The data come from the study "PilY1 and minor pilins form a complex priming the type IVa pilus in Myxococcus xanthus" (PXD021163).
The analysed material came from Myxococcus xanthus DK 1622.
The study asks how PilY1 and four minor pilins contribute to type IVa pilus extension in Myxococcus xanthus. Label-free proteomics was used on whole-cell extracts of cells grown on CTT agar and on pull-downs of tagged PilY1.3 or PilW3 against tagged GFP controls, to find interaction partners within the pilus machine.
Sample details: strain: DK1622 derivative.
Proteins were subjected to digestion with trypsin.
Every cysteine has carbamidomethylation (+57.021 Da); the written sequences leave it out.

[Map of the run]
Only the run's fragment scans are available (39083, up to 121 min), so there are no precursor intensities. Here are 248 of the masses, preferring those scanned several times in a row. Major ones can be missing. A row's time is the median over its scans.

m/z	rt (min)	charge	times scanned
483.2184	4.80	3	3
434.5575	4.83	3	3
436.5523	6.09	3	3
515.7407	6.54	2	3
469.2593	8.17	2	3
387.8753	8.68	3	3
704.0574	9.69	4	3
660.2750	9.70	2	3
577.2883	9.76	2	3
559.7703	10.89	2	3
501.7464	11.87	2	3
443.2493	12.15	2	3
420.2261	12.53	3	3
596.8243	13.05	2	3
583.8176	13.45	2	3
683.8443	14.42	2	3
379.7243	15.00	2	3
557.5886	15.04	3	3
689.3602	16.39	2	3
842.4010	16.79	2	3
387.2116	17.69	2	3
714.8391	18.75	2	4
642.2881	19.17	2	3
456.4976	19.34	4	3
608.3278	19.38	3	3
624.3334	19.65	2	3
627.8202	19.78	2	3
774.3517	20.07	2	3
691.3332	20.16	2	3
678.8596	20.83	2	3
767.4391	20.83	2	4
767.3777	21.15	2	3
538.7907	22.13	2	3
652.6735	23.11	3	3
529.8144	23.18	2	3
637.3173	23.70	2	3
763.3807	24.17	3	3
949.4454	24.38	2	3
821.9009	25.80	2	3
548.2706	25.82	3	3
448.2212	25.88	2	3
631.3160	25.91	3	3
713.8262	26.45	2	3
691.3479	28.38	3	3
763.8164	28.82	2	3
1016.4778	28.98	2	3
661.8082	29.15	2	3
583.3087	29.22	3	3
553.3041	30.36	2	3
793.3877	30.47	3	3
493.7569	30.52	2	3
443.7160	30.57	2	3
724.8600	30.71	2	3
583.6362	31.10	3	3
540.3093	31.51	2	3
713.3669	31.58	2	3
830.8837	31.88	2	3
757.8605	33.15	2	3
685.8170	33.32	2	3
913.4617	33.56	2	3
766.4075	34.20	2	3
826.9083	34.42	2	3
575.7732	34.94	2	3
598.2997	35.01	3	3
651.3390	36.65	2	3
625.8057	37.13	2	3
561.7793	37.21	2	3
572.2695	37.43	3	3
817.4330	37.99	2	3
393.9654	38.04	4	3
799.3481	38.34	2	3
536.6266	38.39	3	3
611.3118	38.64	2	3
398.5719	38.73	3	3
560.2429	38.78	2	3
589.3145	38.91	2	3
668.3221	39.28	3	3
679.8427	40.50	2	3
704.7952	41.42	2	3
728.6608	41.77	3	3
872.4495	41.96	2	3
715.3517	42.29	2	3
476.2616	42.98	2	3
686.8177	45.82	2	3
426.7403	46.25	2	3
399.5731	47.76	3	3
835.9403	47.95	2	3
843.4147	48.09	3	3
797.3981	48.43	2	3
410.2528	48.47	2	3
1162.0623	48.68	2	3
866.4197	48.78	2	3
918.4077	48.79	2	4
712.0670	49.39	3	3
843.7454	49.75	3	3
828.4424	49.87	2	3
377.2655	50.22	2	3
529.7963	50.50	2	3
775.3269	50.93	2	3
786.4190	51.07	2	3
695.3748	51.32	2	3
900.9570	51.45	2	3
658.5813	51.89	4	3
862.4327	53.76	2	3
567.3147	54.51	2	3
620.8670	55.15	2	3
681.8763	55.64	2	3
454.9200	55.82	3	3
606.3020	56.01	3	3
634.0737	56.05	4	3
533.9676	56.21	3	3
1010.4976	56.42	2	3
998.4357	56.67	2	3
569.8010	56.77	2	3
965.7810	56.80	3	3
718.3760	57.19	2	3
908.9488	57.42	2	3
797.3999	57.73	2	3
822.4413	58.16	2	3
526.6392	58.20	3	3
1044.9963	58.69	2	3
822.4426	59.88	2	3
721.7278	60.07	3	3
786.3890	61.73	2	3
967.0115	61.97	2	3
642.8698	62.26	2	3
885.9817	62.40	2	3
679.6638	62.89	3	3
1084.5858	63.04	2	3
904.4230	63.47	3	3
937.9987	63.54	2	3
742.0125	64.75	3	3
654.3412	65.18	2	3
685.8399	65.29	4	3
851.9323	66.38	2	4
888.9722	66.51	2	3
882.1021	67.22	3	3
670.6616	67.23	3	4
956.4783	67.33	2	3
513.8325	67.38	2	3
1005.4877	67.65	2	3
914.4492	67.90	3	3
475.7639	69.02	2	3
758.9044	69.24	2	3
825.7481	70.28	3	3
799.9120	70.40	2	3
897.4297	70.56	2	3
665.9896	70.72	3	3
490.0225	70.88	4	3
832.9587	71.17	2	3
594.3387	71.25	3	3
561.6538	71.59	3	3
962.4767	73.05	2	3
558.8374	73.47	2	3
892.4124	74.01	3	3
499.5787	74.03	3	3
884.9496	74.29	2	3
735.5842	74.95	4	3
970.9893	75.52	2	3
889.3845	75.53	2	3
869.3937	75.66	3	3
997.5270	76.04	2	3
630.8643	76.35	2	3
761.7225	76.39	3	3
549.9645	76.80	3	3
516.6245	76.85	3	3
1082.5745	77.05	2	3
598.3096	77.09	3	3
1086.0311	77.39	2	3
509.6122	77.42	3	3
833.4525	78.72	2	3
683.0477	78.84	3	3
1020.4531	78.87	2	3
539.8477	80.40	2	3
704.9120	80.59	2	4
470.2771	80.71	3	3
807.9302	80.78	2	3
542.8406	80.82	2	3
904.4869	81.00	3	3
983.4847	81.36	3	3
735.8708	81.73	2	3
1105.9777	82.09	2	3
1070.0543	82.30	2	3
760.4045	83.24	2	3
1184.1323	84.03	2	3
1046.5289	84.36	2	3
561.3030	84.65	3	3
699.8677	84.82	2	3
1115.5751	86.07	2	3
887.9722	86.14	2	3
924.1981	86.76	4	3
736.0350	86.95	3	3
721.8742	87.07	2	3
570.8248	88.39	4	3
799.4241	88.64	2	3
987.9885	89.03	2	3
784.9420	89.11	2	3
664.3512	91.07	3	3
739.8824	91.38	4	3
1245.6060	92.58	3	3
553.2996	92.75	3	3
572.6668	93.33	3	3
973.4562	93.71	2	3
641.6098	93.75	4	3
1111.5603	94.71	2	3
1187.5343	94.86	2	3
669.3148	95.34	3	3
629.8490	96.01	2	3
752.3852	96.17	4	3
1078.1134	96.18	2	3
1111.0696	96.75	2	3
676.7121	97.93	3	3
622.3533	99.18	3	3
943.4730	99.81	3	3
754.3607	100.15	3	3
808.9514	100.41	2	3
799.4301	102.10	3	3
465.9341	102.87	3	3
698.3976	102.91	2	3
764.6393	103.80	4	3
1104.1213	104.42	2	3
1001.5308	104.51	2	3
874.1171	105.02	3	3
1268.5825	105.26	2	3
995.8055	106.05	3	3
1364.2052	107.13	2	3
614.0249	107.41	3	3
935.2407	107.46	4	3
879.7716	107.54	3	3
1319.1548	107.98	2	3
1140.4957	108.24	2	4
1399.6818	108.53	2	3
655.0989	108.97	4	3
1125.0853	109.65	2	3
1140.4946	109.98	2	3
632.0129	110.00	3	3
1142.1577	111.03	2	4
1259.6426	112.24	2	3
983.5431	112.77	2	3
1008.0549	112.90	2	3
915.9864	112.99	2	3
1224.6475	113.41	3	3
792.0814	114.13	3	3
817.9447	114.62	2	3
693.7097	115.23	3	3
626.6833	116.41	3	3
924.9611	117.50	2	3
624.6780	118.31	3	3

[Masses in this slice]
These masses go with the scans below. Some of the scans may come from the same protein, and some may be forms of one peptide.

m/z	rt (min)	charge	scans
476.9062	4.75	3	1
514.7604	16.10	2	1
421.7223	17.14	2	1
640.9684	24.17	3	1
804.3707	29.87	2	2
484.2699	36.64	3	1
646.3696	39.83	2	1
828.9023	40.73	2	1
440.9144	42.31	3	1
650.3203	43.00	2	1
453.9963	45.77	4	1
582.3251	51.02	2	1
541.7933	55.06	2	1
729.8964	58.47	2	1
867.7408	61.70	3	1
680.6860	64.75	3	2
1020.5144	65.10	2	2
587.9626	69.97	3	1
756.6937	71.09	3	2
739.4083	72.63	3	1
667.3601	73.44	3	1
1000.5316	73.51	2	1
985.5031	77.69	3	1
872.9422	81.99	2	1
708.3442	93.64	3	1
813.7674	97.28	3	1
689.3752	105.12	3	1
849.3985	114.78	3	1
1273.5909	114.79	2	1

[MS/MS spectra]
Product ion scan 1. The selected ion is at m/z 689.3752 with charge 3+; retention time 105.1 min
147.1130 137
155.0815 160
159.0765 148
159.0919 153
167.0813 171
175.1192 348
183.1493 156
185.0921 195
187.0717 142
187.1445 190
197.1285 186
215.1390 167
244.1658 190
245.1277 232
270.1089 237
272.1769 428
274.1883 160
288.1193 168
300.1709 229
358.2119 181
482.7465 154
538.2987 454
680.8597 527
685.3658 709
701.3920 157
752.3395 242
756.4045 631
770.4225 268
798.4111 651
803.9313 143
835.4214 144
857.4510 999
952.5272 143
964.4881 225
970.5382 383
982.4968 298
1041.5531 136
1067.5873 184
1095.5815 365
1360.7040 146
Possible sequences: unknown

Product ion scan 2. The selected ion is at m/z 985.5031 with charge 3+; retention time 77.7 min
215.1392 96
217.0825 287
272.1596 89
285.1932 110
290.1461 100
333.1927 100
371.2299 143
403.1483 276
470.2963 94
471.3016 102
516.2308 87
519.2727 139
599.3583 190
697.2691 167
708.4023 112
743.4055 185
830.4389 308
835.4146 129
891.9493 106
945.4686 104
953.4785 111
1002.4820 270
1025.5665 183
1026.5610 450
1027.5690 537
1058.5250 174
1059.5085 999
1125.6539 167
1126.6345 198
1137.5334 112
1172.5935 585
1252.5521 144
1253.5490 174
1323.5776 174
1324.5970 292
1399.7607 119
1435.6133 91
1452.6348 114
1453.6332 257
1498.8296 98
Possible sequences:
1. GKVPPQTPFDVATTNDIIGGN(deam)SGSPLVDR picked at isotope +1: 90%
Protein: Dipeptidyl-peptidase (MXAN_0870, Q1DDZ2)
Labelled peaks:
272.16 → internal VAT
285.19 → b3
290.15 → y2
599.36 → y5
708.40 → b7
743.41 → y7
830.44 → y8
945.47 → y9
1002.48 → y10
1059.51 → y11
1172.59 → y12

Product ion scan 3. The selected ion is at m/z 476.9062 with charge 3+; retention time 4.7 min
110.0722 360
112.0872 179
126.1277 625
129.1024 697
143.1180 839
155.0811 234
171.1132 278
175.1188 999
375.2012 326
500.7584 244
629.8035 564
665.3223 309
Possible sequences:
1. VAEEKERPN(deam)AER: 85%
Protein: Dipeptidyl-peptidase (MXAN_0870, Q1DDZ2)
Labelled peaks:
112.09 → imm R-17
143.12 → a2
171.11 → b2
175.12 → y1
375.20 → y3
500.76 → y8^2
629.80 → y10^2
665.32 → y11^2

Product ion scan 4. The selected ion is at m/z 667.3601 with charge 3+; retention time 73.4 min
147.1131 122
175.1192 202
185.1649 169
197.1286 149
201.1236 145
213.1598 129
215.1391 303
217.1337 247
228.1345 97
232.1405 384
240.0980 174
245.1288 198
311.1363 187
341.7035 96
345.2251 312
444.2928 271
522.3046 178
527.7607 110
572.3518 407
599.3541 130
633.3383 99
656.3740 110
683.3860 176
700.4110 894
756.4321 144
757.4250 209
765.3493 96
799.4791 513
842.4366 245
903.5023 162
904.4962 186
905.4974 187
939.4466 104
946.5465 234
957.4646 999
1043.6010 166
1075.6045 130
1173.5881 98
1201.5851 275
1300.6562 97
Possible sequences:
1. VRETLGADDPFVQQVLGR: 99%
Protein: Dipeptidyl-peptidase (MXAN_0870, Q1DDZ2)
Labelled peaks:
175.12 → y1
185.16 → internal VL-28
197.13 → internal TL-18
213.16 → internal VL
215.14 → internal TL
217.13 → internal PF-28
228.13 → internal VQ
232.14 → y2
245.13 → internal PF
345.23 → y3
444.29 → y4
522.30 → y9^2
527.76 → b10^2
572.35 → y5
599.35 → b5
656.37 → b6
683.39 → y6-17
700.41 → y6
799.48 → y7
842.44 → b8
939.45 → b9-18
946.55 → y8
957.46 → b9
1043.60 → y9
1173.59 → a11
1201.59 → b11
1300.66 → b12

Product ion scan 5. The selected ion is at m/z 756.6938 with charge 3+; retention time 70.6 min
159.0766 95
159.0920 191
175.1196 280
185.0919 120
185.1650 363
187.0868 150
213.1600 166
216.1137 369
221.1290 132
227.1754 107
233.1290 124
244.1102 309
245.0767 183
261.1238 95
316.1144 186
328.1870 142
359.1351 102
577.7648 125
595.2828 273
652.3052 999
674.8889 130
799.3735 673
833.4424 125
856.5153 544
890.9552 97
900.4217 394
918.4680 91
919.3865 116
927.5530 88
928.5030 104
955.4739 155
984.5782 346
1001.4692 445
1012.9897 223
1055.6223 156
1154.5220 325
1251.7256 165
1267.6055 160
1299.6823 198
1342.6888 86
Possible sequences:
1. GWDEN(deam)GRPVAALTTFGGAYER: 98%
Protein: Dipeptidyl-peptidase (MXAN_0870, Q1DDZ2)
Labelled peaks:
159.09 → imm W
175.12 → y1
216.11 → a2
244.11 → b2
245.08 → internal DE
261.12 → y4-17^2
359.14 → b3
577.76 → b11^2
595.28 → y5
652.31 → y6
799.37 → y7
833.44 → y16^2
890.96 → y17^2
900.42 → y8
955.47 → y18^2
1001.47 → y9
1012.99 → y19^2
1154.52 → b11
1267.61 → b12

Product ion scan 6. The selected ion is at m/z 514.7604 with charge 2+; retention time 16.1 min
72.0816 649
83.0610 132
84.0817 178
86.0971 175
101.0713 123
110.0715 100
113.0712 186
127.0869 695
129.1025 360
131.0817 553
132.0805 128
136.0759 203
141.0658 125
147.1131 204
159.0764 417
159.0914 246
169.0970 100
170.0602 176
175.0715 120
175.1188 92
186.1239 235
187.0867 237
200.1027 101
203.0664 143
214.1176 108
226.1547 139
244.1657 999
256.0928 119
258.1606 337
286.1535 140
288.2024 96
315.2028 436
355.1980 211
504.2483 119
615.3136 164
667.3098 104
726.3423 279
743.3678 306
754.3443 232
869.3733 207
Possible sequences:
1. VWQDNAPAK: 98%
Protein: Dipeptidyl-peptidase (MXAN_0870, Q1DDZ2)
Labelled peaks:
72.08 → imm V
84.08 → imm K-17
101.07 → imm Q
129.10 → y1-18
147.11 → y1
159.09 → imm W
258.16 → a2
286.15 → b2
315.20 → y3
615.31 → y6
726.34 → y7-17
743.37 → y7
Likely co-fragmented peptide: ASDSYMEPK/2 at m/z 514.22, with b2 159.08, y2 244.17, y4 504.25, y5 667.31, y6 754.34, y7 869.37

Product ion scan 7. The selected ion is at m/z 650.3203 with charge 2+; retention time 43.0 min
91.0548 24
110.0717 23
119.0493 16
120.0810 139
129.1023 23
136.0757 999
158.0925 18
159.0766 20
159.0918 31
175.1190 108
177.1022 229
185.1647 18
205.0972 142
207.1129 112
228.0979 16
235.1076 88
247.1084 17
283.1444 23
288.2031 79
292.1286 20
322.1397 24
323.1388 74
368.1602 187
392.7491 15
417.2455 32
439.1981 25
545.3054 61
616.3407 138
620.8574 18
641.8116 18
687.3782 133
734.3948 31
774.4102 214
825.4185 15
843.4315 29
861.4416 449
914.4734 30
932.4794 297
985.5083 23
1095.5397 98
Possible sequences:
1. GFYASSAAQELR: 99%
Protein: Dipeptidyl-peptidase (MXAN_0870, Q1DDZ2)
Labelled peaks:
120.08 → imm F
136.08 → imm Y
158.09 → y1-17
159.08 → internal AS
175.12 → y1
177.10 → a2
205.10 → b2
207.11 → internal YA-28
235.11 → internal YA
288.20 → y2
322.14 → internal YAS
368.16 → b3
417.25 → y3
439.20 → b4
545.31 → y4
616.34 → y5
641.81 → prec-17^2
687.38 → y6
774.41 → y7
843.43 → y8-18
861.44 → y8
914.47 → y9-18
932.48 → y9
1095.54 → y10

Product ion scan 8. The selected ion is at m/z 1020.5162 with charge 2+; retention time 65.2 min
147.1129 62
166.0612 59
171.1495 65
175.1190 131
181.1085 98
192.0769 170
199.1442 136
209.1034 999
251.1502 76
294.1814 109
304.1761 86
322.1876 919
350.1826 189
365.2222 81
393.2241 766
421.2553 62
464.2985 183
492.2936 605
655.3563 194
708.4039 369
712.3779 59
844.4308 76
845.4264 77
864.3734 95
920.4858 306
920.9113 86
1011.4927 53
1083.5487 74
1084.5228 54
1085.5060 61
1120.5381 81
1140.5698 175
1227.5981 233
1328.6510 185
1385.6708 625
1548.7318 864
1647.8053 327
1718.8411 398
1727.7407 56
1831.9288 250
Possible sequences:
1. AHLAVYGTSGYPDATFTLR: 99%
Protein: Dipeptidyl-peptidase (MXAN_0870, Q1DDZ2)
Labelled peaks:
175.12 → y1
181.11 → a2
209.10 → b2
251.15 → internal HL
304.18 → b3-18
322.19 → b3
393.22 → b4
421.26 → internal HLAV
464.30 → a5
492.29 → b5
655.36 → b6
708.40 → y6
712.38 → b7
920.49 → y8
1083.55 → y9
1120.54 → b11
1140.57 → y10
1227.60 → y11
1328.65 → y12
1385.67 → y13
1548.73 → y14
1647.81 → y15
1718.84 → y16
1831.93 → y17

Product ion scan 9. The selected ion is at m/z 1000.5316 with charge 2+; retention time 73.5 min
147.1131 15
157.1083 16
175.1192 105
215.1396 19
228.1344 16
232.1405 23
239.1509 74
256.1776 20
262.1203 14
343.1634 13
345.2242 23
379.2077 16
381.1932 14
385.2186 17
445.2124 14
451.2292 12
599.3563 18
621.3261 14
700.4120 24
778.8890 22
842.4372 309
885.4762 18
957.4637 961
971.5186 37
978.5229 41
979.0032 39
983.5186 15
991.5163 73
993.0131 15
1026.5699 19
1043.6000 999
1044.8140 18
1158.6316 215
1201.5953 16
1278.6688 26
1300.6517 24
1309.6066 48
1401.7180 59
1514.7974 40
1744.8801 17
The same neutral mass as scan 4, at another charge and at about the same time. Recurring here: that scan's b9, b11, b12, y1, y2, y3, y6 and y9.
Possible sequences:
1. VRETLGADDPFVQQVLGR: 99%
Protein: Dipeptidyl-peptidase (MXAN_0870, Q1DDZ2)
Labelled peaks:
157.11 → y1-18
175.12 → y1
215.14 → internal TL
228.13 → internal VQ
232.14 → y2
239.15 → b2-17
256.18 → b2
345.22 → y3
385.22 → b3
599.36 → b5
700.41 → y6
778.89 → b14^2
842.44 → b8
957.46 → b9
991.52 → prec-18^2
1026.57 → y9-17
1043.60 → y9
1158.63 → y10
1201.60 → b11
1300.65 → b12
1401.72 → y13
1514.80 → y14
1744.88 → y16

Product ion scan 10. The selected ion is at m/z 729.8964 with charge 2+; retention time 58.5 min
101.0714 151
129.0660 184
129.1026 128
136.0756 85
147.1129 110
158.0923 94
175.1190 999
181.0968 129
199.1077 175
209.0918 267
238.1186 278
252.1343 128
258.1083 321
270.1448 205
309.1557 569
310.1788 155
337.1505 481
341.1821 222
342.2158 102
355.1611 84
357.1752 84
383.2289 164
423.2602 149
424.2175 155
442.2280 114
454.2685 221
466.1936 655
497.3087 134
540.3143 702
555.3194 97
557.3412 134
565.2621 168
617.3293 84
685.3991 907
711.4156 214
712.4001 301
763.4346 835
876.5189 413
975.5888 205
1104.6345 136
Possible sequences:
1. EPGAEVLPSGVIYK: 99%
Protein: Peptidyl-prolyl cis-trans isomerase (MXAN_3584, Q1D6E9)
Labelled peaks:
129.10 → y1-18
136.08 → imm Y
147.11 → y1
199.11 → a2
209.09 → b2-18
258.11 → internal GAE
310.18 → y2
337.15 → b4-18
341.18 → internal PSGV
355.16 → b4
357.18 → internal GAEV
423.26 → y3
454.27 → internal PSGVI
466.19 → b5-18
565.26 → b6-18
617.33 → internal PSGVIY
763.43 → y7
876.52 → y8
975.59 → y9
1104.63 → y10

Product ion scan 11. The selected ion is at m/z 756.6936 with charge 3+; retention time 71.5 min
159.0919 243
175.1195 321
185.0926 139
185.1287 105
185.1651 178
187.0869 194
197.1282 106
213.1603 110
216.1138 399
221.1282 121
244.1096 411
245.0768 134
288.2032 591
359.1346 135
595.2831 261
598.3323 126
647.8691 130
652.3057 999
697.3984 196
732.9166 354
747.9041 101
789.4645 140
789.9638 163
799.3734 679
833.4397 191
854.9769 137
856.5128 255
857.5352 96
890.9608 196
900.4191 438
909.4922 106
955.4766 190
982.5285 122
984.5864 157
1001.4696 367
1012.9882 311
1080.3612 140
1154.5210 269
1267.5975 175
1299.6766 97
Same precursor as scan 5. The peaks in common include scan 5's y6, y7, y8, y9, y16^2, y17^2, y18^2 and y19^2.
Possible sequences:
1. GWDEN(deam)GRPVAALTTFGGAYER: 98%
Protein: Dipeptidyl-peptidase (MXAN_0870, Q1DDZ2)
Labelled peaks:
159.09 → imm W
175.12 → y1
185.13 → internal AL
197.13 → internal PV
216.11 → a2
244.11 → b2
245.08 → internal DE
359.13 → b3
595.28 → y5
652.31 → y6
799.37 → y7
833.44 → y16^2
890.96 → y17^2
900.42 → y8
955.48 → y18^2
1001.47 → y9
1012.99 → y19^2
1154.52 → b11
1267.60 → b12

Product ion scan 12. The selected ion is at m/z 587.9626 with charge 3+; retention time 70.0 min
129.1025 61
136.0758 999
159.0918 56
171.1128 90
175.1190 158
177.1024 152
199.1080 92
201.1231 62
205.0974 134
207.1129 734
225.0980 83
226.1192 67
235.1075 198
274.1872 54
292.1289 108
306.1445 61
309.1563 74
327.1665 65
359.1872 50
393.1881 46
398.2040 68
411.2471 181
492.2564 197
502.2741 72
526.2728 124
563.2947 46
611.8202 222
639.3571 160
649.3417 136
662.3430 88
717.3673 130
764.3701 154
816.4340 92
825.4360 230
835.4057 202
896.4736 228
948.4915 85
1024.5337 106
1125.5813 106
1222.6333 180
Possible sequences:
1. AYGFTPTQAWLDHVR: 99%
Protein: Dipeptidyl-peptidase (MXAN_0870, Q1DDZ2)
Labelled peaks:
136.08 → imm Y
159.09 → imm W
171.11 → internal TP-28
175.12 → y1
177.10 → internal GF-28
199.11 → internal TP
205.10 → internal GF
207.11 → a2
235.11 → b2
274.19 → y2
292.13 → b3
306.14 → internal GFT
309.16 → internal PTQ-18
327.17 → internal PTQ
398.20 → internal PTQA
411.25 → y3
526.27 → y4
563.29 → y9^2
611.82 → y10^2
639.36 → y5
662.34 → y11^2
825.44 → y6
896.47 → y7
1024.53 → y8
1125.58 → y9
1222.63 → y10
Likely co-fragmented peptide: SHPAVPQVLADFAQQR/3 at m/z 588.64, with b2 225.10, b4 393.19, b5 492.26, y4 502.27, y5 649.34, b7 717.37, y6 764.37, b8 816.43, y7 835.41, y8 948.49

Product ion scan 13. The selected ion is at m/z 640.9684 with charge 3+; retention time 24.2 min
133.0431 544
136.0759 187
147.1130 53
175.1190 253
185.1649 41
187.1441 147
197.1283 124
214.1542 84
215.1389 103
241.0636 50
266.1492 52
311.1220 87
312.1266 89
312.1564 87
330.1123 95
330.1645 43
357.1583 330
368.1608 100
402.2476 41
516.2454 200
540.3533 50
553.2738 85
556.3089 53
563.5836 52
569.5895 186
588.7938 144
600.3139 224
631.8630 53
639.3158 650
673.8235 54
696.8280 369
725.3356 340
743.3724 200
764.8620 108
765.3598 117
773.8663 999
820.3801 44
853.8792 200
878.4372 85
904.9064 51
Possible sequences:
1. LTCPGN(deam)TAYGERPPSGSR: 99%
Protein: Peptidyl-prolyl cis-trans isomerase (MXAN_3584, Q1D6E9)
Labelled peaks:
133.04 → imm C(cam)
136.08 → imm Y
175.12 → y1
187.14 → a2
197.13 → b2-18
215.14 → b2
357.16 → b3-18
516.25 → y15^3
553.27 → y10^2
569.59 → y16^3
588.79 → y11^2
600.31 → y6
639.32 → y12^2
696.83 → y13^2
725.34 → y14^2
764.86 → y15-18^2
765.36 → y15-17^2
773.87 → y15^2
853.88 → y16^2

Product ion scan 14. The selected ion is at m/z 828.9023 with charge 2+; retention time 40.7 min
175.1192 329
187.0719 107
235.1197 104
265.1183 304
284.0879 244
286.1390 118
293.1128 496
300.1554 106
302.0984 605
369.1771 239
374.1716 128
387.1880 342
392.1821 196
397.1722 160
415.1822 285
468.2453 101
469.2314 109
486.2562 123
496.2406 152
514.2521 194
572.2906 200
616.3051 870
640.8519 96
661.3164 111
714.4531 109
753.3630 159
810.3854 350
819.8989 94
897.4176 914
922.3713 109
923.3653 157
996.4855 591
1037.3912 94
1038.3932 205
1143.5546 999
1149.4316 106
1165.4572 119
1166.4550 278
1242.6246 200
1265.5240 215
Possible sequences:
1. EGDLVFVSGHPGGTER: 99%
Protein: Dipeptidyl-peptidase (MXAN_0870, Q1DDZ2)
Labelled peaks:
175.12 → y1
187.07 → b2
235.12 → internal HP
284.09 → b3-18
286.14 → internal GDL
302.10 → b3
387.19 → a4
397.17 → b4-18
415.18 → b4
486.26 → a5
496.24 → b5-18
514.25 → b5
616.31 → y6
661.32 → b6
753.36 → y7
810.39 → y8
819.90 → prec-18^2
897.42 → y9
996.49 → y10
1143.55 → y11
1242.62 → y12

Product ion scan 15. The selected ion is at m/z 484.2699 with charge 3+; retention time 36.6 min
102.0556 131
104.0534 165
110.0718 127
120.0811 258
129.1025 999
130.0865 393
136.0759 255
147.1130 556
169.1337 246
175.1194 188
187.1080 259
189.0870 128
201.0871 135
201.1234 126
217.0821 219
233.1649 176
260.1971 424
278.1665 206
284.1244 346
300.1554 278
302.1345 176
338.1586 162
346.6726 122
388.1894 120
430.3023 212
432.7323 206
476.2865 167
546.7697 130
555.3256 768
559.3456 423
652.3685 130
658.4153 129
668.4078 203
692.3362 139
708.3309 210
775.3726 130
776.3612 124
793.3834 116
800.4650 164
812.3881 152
Possible sequences:
1. KRYEDTVEAVLK: 99%
Protein: Dipeptidyl-peptidase (MXAN_0870, Q1DDZ2)
Labelled peaks:
102.06 → imm E
129.10 → y1-18
130.09 → y1-17
136.08 → imm Y
147.11 → y1
260.20 → y2
300.16 → internal VEA
338.16 → b5-17^2
346.67 → b5^2
388.19 → b6-18^2
430.30 → y4
546.77 → b9^2
559.35 → y5
658.42 → y6
692.34 → b5
775.37 → b6-18
776.36 → b6-17
793.38 → b6

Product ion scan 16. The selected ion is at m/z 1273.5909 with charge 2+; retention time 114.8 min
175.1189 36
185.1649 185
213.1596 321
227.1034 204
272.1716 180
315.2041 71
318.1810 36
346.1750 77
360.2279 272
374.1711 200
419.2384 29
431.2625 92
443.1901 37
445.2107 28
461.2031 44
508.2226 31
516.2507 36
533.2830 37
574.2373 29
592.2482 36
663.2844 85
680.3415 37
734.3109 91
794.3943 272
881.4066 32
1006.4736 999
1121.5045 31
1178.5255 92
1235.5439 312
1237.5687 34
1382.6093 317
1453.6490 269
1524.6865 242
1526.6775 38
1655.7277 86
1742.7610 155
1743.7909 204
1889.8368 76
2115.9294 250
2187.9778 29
Possible sequences:
1. LVFAPEFSMAAFGGDPDNFNFPR: 99%
Protein: Dipeptidyl-peptidase (MXAN_0870, Q1DDZ2)
Labelled peaks:
175.12 → y1
185.16 → a2
213.16 → b2
227.10 → internal PE
272.17 → y2
318.18 → internal VFA
360.23 → b3
374.17 → internal PEF
419.24 → y3
431.26 → b4
445.21 → internal FAPE
461.20 → internal PEFS
533.28 → y4
663.28 → internal PEFSMA
794.39 → y6
1006.47 → y8
1121.50 → y9
1178.53 → y10
1235.54 → y11
1382.61 → y12
1453.65 → y13
1524.69 → y14
1655.73 → y15
1742.76 → y16
1889.84 → y17
2115.93 → y19

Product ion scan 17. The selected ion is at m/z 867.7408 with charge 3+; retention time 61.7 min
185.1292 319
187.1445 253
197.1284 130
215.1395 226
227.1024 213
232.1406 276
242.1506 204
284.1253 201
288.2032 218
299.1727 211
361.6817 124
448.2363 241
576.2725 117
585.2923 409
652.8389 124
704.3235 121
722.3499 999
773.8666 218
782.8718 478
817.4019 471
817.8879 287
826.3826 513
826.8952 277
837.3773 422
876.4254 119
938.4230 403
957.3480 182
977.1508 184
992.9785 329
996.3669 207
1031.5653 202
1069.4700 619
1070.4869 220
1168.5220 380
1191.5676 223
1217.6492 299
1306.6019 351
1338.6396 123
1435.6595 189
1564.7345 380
Possible sequences:
1. LAGGCSASFVSPEGLVMTN(deam)HHCIR: 99%
Protein: Dipeptidyl-peptidase (MXAN_0870, Q1DDZ2)
Labelled peaks:
185.13 → b2
227.10 → internal PE
242.15 → b3
284.13 → internal PEG
288.20 → y2
299.17 → b4
361.68 → y5^2
448.24 → y3
585.29 → y4
722.35 → y5
773.87 → y13-18^2
782.87 → y13^2
817.89 → y14-17^2
826.38 → y14^2
837.38 → y6
938.42 → y7
992.98 → y17^2
1069.47 → y8
1168.52 → y9
1338.64 → y11
1564.73 → y13

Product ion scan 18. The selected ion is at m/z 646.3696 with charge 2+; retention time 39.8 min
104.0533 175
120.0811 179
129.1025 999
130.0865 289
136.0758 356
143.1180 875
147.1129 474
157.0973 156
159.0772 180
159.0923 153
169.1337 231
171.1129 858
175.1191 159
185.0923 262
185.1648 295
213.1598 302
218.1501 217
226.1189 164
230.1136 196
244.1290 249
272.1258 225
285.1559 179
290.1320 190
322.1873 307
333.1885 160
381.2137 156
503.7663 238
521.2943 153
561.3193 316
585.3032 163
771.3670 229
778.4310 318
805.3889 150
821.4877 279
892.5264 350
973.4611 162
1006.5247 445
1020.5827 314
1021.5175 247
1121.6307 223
Possible sequences:
1. GLTGAAFNTALKK: 90%
Protein: Dipeptidyl-peptidase (MXAN_0870, Q1DDZ2)
Labelled peaks:
120.08 → imm F
129.10 → y1-18
130.09 → y1-17
143.12 → a2
147.11 → y1
171.11 → b2
230.11 → internal TGA
561.32 → y11^2
821.49 → y7
892.53 → y8
1020.58 → y10
1121.63 → y11
Likely co-fragmented peptide: VANPMSAVTSSVK/2 at m/z 645.84, with b3 285.16, y5 521.29, y8 778.43, y10 1006.52

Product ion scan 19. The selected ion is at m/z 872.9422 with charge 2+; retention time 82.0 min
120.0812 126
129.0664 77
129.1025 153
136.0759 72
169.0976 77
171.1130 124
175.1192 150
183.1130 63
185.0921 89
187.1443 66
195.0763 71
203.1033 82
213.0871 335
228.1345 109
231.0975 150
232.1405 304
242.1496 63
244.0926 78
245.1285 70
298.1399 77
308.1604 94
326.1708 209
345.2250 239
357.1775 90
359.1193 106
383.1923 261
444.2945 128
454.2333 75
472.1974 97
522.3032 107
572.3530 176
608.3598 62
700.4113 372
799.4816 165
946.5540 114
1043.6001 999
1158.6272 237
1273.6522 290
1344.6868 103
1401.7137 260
Relative to scan 9, this peptide measures about 255.18 Da lighter. Shared peaks include that scan's y1, y2, y3, y6, y9, y10 and y13.
Possible sequences:
1. ETLGADDPFVQQVLGR: 90%
Protein: Dipeptidyl-peptidase (MXAN_0870, Q1DDZ2)
Labelled peaks:
120.08 → imm F
129.07 → internal GA
171.11 → internal LG
175.12 → y1
203.10 → a2
213.09 → b2-18
228.13 → internal VQ
231.10 → b2
232.14 → y2
242.15 → internal LGA
244.09 → internal GAD
245.13 → internal PF
326.17 → b3-18
345.23 → y3
357.18 → internal LGAD
359.12 → internal GADD
383.19 → b4-18
444.29 → y4
454.23 → b5-18
522.30 → y9^2
572.35 → y5
700.41 → y6
799.48 → y7
946.55 → y8
1043.60 → y9
1158.63 → y10
1273.65 → y11
1344.69 → y12
1401.71 → y13

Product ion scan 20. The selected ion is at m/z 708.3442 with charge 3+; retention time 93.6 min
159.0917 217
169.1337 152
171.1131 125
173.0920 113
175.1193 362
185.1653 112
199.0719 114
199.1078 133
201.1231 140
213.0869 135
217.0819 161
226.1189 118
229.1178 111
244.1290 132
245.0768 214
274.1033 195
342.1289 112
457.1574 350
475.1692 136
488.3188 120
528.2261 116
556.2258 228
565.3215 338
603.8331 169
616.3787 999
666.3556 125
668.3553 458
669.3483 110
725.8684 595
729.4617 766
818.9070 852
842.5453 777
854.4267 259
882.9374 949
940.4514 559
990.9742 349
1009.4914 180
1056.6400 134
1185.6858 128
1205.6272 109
Possible sequences:
1. AATDGAWDEITQALDAYRR: 99%
Protein: Dipeptidyl-peptidase (MXAN_0870, Q1DDZ2)
Labelled peaks:
159.09 → imm W
173.09 → internal AT
175.12 → y1
199.07 → internal TD-18
201.12 → internal LD-28
217.08 → internal TD
226.12 → b3-18
229.12 → internal LD
244.13 → b3
245.08 → internal DE
274.10 → internal TDG
565.32 → y4
603.83 → y10^2
668.36 → y11^2
725.87 → y12^2
818.91 → y13^2
854.43 → y14^2
882.94 → y15^2
940.45 → y16^2
990.97 → y17^2

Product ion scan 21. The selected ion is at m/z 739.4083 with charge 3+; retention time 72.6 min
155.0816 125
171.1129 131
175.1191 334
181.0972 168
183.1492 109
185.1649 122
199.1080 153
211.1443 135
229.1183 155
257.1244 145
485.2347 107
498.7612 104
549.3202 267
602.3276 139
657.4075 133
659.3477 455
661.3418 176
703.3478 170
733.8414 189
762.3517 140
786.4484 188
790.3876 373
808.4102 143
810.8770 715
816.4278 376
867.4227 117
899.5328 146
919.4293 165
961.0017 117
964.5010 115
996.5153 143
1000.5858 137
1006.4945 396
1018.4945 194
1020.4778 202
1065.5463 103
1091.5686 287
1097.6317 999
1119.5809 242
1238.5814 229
Possible sequences:
1. LREYTQSQLPTLEQQLLR: 90%
Protein: Dipeptidyl-peptidase (MXAN_0870, Q1DDZ2)
Labelled peaks:
175.12 → y1
549.32 → y9^2
657.41 → y5
659.35 → b11^2
786.45 → y6
899.53 → y7
1000.59 → y8
1006.49 → b8
1097.63 → y9
1119.58 → b9

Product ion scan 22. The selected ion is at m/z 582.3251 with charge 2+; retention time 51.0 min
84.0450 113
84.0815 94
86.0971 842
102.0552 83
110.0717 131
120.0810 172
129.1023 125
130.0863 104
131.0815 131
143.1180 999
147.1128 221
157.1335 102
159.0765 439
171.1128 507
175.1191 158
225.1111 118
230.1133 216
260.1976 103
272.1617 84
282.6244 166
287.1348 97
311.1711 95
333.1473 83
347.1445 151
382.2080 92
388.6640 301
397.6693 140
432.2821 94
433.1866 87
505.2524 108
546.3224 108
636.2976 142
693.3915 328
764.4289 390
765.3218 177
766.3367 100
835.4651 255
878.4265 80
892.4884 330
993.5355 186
Compared with scan 18, this peptide measures about 128.09 Da lighter. The peaks in common include that scan's b2 and y1. Shifted by that mass: that scan's y7 to 693.39 (y6 here), y8 to 764.43 (y7 here), y10 to 892.49 (y9 here), y11 to 993.54 (y10 here).
Possible sequences:
1. GLTGAAFNTALK: 99%
Protein: Dipeptidyl-peptidase (MXAN_0870, Q1DDZ2)
Labelled peaks:
84.08 → imm K-17
86.10 → imm L/I
120.08 → imm F
129.10 → y1-18
130.09 → y1-17
131.08 → internal TG-28
143.12 → a2
147.11 → y1
159.08 → internal TG
171.11 → b2
230.11 → internal TGA
260.20 → y2
272.16 → b3
287.13 → internal NTA
311.17 → b4-18
382.21 → b5-18
432.28 → y4
546.32 → y5
693.39 → y6
764.43 → y7
835.47 → y8
892.49 → y9
993.54 → y10

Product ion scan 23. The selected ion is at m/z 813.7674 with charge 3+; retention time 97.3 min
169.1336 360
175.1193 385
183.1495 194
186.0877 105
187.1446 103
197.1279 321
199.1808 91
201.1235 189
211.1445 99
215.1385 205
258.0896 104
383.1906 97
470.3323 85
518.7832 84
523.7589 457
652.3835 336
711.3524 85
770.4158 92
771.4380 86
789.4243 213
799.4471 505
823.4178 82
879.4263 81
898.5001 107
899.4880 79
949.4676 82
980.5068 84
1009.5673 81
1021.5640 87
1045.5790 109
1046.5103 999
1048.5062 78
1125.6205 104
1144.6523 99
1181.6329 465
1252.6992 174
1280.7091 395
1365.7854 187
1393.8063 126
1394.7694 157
Possible sequences:
1. RGIPVEFPLN(deam)GVIPCWTQGVAK: 85%
Protein: Peptidyl-prolyl cis-trans isomerase (MXAN_3584, Q1D6E9)
Labelled peaks:
169.13 → internal PV-28
183.15 → internal IP-28
186.09 → internal QG
197.13 → internal PV
201.12 → y2-17
211.14 → internal IP
258.09 → internal PC
383.19 → internal PLN(deam)G
523.76 → y9^2
652.38 → b6
789.42 → y7
799.45 → b7
949.47 → y8
1009.57 → b9
1046.51 → y9
1181.63 → b11
1252.70 → a12
1280.71 → b12
1365.79 → a13
1393.81 → b13

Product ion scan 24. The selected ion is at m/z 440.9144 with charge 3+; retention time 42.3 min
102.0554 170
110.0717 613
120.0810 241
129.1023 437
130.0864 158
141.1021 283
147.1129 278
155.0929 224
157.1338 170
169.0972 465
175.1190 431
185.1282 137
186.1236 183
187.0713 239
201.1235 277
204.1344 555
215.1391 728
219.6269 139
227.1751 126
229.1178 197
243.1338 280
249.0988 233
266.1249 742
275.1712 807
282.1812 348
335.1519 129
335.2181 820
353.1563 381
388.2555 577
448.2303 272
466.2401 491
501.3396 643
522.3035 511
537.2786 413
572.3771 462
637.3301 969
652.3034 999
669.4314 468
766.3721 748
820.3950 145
Possible sequences:
1. HQSLADPALLAGK: 99%
Protein: Dipeptidyl-peptidase (MXAN_0870, Q1DDZ2)
Labelled peaks:
110.07 → imm H
129.10 → y1-18
130.09 → y1-17
141.10 → internal PA-28
147.11 → y1
157.13 → internal LA-28
169.10 → internal PA
185.13 → internal LA
186.12 → y2-18
187.07 → internal AD
201.12 → internal SL
204.13 → y2
227.18 → internal LL
249.10 → b2-17
266.12 → b2
275.17 → y3
282.18 → internal PAL
335.22 → y7^2
353.16 → b3
388.26 → y4
448.23 → b4-18
466.24 → b4
501.34 → y5
537.28 → b5
572.38 → y6
652.30 → b6
669.43 → y7
820.40 → b8

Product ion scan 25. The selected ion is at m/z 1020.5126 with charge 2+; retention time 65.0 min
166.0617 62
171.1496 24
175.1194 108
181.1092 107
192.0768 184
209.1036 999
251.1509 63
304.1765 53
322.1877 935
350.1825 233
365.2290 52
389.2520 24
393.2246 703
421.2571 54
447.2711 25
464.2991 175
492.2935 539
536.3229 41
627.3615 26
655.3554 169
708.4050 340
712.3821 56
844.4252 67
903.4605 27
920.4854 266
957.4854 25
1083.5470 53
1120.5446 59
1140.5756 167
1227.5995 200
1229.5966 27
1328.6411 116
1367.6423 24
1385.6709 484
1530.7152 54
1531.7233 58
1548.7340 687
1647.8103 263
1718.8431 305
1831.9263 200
The same precursor as scan 8 and at about the same time. The peaks in common include scan 8's y10, y11, y12, y13, y14, y15, y16 and y17.
Possible sequences:
1. AHLAVYGTSGYPDATFTLR: 99%
Protein: Dipeptidyl-peptidase (MXAN_0870, Q1DDZ2)
Labelled peaks:
175.12 → y1
181.11 → a2
209.10 → b2
251.15 → internal HL
304.18 → b3-18
322.19 → b3
365.23 → a4
389.25 → y3
393.22 → b4
421.26 → internal HLAV
464.30 → a5
492.29 → b5
536.32 → y4
627.36 → a6
655.36 → b6
708.41 → y6
712.38 → b7
903.46 → y8-17
920.49 → y8
957.49 → b10
1083.55 → y9
1120.54 → b11
1140.58 → y10
1227.60 → y11
1328.64 → y12
1385.67 → y13
1530.72 → y14-18
1531.72 → y14-18+i
1548.73 → y14
1647.81 → y15
1718.84 → y16
1831.93 → y17

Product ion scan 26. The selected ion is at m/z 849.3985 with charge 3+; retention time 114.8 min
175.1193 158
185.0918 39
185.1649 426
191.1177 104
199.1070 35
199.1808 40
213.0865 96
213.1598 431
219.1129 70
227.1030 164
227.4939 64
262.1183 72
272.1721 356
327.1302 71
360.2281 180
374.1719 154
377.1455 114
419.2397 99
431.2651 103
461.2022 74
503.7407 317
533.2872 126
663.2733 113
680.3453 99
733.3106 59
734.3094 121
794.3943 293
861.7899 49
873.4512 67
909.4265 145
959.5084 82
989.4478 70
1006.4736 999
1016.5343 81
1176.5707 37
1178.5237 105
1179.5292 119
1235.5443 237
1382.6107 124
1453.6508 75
The same neutral mass as scan 16, at another charge and at about the same time. Recurring here: that scan's y3, y4, y6, y8, y10, y11, y12 and y13.
Possible sequences:
1. LVFAPEFSMAAFGGDPDNFNFPR: 99%
Protein: Dipeptidyl-peptidase (MXAN_0870, Q1DDZ2)
Labelled peaks:
175.12 → y1
185.09 → internal DP-28
185.16 → a2
191.12 → internal FA-28
199.11 → internal PE-28
213.09 → internal DP
213.16 → b2
219.11 → internal FA
227.10 → internal PE
262.12 → internal NF
272.17 → y2
327.13 → internal PDN
360.23 → b3
374.17 → internal PEF
377.15 → internal DNF
419.24 → y3
431.27 → b4
461.20 → internal PEFS
503.74 → y8^2
533.29 → y4
680.35 → y5
794.39 → y6
873.45 → b8-18
909.43 → y7
989.45 → y8-17
1006.47 → y8
1178.52 → y10
1179.53 → y10+i
1235.54 → y11
1382.61 → y12
1453.65 → y13

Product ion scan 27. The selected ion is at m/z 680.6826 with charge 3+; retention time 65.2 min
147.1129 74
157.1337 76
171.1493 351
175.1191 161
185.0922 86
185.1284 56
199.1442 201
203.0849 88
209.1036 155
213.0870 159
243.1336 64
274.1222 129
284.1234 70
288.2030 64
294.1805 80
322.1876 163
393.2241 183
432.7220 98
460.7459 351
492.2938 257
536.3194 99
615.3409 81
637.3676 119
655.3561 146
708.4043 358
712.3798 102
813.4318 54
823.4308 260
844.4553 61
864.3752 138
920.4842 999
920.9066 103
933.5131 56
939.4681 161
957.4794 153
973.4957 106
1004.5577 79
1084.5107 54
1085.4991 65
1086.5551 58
The same neutral mass as scan 8, at another charge and at about the same time. Shared peaks include that scan's b3, b4, b5, b6, b7, y1, y6 and y8.
Possible sequences:
1. AHLAVYGTSGYPDATFTLR: 90%
Protein: Dipeptidyl-peptidase (MXAN_0870, Q1DDZ2)
Labelled peaks:
157.13 → internal LA-28
175.12 → y1
185.09 → internal PD-28
185.13 → internal LA
209.10 → b2
213.09 → internal PD
284.12 → internal PDA
288.20 → y2
322.19 → b3
393.22 → b4
460.75 → y8^2
492.29 → b5
536.32 → y4
637.37 → y5
655.36 → b6
708.40 → y6
712.38 → b7
813.43 → b8
823.43 → y7
920.48 → y8
939.47 → b10-18
957.48 → b10

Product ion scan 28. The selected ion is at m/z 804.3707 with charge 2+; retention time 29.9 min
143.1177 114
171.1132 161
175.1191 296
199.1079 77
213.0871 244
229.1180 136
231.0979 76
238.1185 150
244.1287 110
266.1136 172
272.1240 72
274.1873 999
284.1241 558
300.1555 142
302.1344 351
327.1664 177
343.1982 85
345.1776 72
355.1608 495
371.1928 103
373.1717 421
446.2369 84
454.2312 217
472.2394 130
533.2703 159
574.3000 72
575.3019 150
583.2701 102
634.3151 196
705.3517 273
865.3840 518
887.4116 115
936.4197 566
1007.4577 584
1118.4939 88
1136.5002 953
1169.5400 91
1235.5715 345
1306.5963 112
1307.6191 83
Possible sequences:
1. ETAAVEAACATSGDVR: 99%
Protein: Dipeptidyl-peptidase (MXAN_0870, Q1DDZ2)
Labelled peaks:
143.12 → internal AV-28
171.11 → internal AV
175.12 → y1
213.09 → b2-18
229.12 → internal VE
231.10 → b2
244.13 → internal TAA
272.12 → internal EAA
274.19 → y2
284.12 → b3-18
300.16 → internal AVE
302.13 → b3
343.20 → internal TAAV
345.18 → a4
355.16 → b4-18
371.19 → internal AAVE
373.17 → b4
446.24 → y4
454.23 → b5-18
472.24 → b5
533.27 → y5
583.27 → b6-18
634.32 → y6
705.35 → y7
865.38 → y8
936.42 → y9
1007.46 → y10
1118.49 → y11-18
1136.50 → y11
1235.57 → y12
1306.60 → y13

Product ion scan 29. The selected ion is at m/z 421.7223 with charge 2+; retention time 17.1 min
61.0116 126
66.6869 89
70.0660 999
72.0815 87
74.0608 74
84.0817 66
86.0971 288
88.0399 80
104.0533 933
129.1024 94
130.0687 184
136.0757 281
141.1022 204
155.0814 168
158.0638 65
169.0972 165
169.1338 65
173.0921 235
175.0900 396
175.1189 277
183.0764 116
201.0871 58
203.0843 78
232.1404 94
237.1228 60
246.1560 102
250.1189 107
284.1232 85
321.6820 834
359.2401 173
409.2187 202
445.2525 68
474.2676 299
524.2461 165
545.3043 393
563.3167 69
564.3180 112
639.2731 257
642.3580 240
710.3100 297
Possible sequences:
1. EAPADLAR: 99%
Protein: Dipeptidyl-peptidase (MXAN_0870, Q1DDZ2)
Labelled peaks:
70.07 → imm P
86.10 → imm L/I
88.04 → imm D
141.10 → internal AP-28
169.10 → internal AP
173.09 → a2
175.12 → y1
183.08 → b2-18
201.09 → b2
246.16 → y2
284.12 → internal PAD
321.68 → y6^2
359.24 → y3
474.27 → y4
545.30 → y5
642.36 → y6
Likely co-fragmented peptide: MADDSFR/2 at m/z 421.18, with b2 203.08, y3 409.22, y4 524.25, y5 639.27, y6 710.31

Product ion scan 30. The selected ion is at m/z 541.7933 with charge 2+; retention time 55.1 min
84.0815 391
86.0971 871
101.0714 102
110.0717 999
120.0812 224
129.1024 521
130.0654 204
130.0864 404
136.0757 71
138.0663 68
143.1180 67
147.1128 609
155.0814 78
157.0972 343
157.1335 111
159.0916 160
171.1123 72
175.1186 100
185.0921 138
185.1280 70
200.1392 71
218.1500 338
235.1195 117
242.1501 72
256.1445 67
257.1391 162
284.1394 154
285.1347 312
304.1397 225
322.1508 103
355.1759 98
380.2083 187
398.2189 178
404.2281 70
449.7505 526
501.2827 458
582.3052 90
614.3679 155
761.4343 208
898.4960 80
Possible sequences:
1. SPHFLPWAK: 99%
Protein: Dipeptidyl-peptidase (MXAN_0870, Q1DDZ2)
Labelled peaks:
84.08 → imm K-17
86.10 → imm L/I
110.07 → imm H
120.08 → imm F
129.10 → y1-18
130.09 → y1-17
147.11 → y1
157.10 → a2
159.09 → imm W
185.09 → b2
200.14 → y2-18
218.15 → y2
235.12 → internal PH
256.14 → internal PW-28
257.14 → internal HF-28
284.14 → internal PW
285.13 → internal HF
304.14 → b3-18
322.15 → b3
355.18 → internal PWA
398.22 → internal HFL
404.23 → y3
449.75 → y7^2
501.28 → y4
582.31 → b5
614.37 → y5
761.43 → y6
898.50 → y7

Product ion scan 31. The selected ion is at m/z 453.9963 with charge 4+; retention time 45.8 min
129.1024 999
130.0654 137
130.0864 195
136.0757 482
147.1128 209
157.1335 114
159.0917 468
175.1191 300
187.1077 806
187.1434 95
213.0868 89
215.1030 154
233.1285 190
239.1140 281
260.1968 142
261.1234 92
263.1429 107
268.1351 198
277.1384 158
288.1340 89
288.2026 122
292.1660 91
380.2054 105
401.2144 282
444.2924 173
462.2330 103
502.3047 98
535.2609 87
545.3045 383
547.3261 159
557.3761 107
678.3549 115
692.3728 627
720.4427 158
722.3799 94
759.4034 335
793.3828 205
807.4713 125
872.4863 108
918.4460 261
Possible sequences:
1. HTGKEPYKLPDTWLK: 99%
Protein: Dipeptidyl-peptidase (MXAN_0870, Q1DDZ2)
Labelled peaks:
129.10 → y1-18
130.09 → y1-17
136.08 → imm Y
147.11 → y1
159.09 → imm W
239.11 → b2
260.20 → y2
277.14 → b5^2
380.21 → y6^2
502.30 → internal PYKL
535.26 → b5-18
547.33 → y4
759.40 → y6
872.49 → y7

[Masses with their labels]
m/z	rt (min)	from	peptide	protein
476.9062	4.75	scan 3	VAEEKERPN(deam)AER	Dipeptidyl-peptidase (Q1DDZ2)
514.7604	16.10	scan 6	VWQDNAPAK	Dipeptidyl-peptidase (Q1DDZ2)
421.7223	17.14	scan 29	EAPADLAR	Dipeptidyl-peptidase (Q1DDZ2)
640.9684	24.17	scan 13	LTCPGN(deam)TAYGERPPSGSR	Peptidyl-prolyl cis-trans isomerase (Q1D6E9)
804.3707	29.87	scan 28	ETAAVEAACATSGDVR	Dipeptidyl-peptidase (Q1DDZ2)
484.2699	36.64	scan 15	KRYEDTVEAVLK	Dipeptidyl-peptidase (Q1DDZ2)
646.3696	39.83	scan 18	GLTGAAFNTALKK	Dipeptidyl-peptidase (Q1DDZ2)
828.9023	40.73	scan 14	EGDLVFVSGHPGGTER	Dipeptidyl-peptidase (Q1DDZ2)
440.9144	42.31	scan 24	HQSLADPALLAGK	Dipeptidyl-peptidase (Q1DDZ2)
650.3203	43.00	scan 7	GFYASSAAQELR	Dipeptidyl-peptidase (Q1DDZ2)
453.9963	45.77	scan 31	HTGKEPYKLPDTWLK	Dipeptidyl-peptidase (Q1DDZ2)
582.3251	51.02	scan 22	GLTGAAFNTALK	Dipeptidyl-peptidase (Q1DDZ2)
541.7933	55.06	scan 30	SPHFLPWAK	Dipeptidyl-peptidase (Q1DDZ2)
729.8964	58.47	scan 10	EPGAEVLPSGVIYK	Peptidyl-prolyl cis-trans isomerase (Q1D6E9)
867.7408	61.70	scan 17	LAGGCSASFVSPEGLVMTN(deam)HHCIR	Dipeptidyl-peptidase (Q1DDZ2)
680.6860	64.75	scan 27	AHLAVYGTSGYPDATFTLR	Dipeptidyl-peptidase (Q1DDZ2)
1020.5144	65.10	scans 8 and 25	AHLAVYGTSGYPDATFTLR	Dipeptidyl-peptidase (Q1DDZ2)
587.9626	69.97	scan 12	AYGFTPTQAWLDHVR	Dipeptidyl-peptidase (Q1DDZ2)
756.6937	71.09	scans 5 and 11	GWDEN(deam)GRPVAALTTFGGAYER	Dipeptidyl-peptidase (Q1DDZ2)
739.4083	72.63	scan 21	LREYTQSQLPTLEQQLLR	Dipeptidyl-peptidase (Q1DDZ2)
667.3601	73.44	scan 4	VRETLGADDPFVQQVLGR	Dipeptidyl-peptidase (Q1DDZ2)
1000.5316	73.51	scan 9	VRETLGADDPFVQQVLGR	Dipeptidyl-peptidase (Q1DDZ2)
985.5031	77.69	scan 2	GKVPPQTPFDVATTNDIIGGN(deam)SGSPLVDR picked at isotope +1	Dipeptidyl-peptidase (Q1DDZ2)
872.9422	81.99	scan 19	ETLGADDPFVQQVLGR	Dipeptidyl-peptidase (Q1DDZ2)
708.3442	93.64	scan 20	AATDGAWDEITQALDAYRR	Dipeptidyl-peptidase (Q1DDZ2)
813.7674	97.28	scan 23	RGIPVEFPLN(deam)GVIPCWTQGVAK	Peptidyl-prolyl cis-trans isomerase (Q1D6E9)
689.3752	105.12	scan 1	unlabelled	-
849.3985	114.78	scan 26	LVFAPEFSMAAFGGDPDNFNFPR	Dipeptidyl-peptidase (Q1DDZ2)
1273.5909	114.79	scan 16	LVFAPEFSMAAFGGDPDNFNFPR	Dipeptidyl-peptidase (Q1DDZ2)

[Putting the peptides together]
- Scans 2, 3, 4, 5, 6, 7, 8, 9, 11, 12, 14, 15, 16, 17, 18, 19, 20, 21, 22, 24, 25, 26, 27, 28, 29, 30 and 31: 22 peptides of Dipeptidyl-peptidase (MXAN_0870, Q1DDZ2). These scans cover residues 36-50, 56-79, 96-107, 132-160, 185-207, 217-234, 239-254, 315-327, 346-364, 392-421, 441-466, 514-525, 534-552, 560-595 and 598-626 of its 692 residues.
- Scans 10, 13 and 23: 3 peptides of Peptidyl-prolyl cis-trans isomerase (MXAN_3584, Q1D6E9). These scans cover residues 131-144, 180-201 and 210-227 of its 251 residues.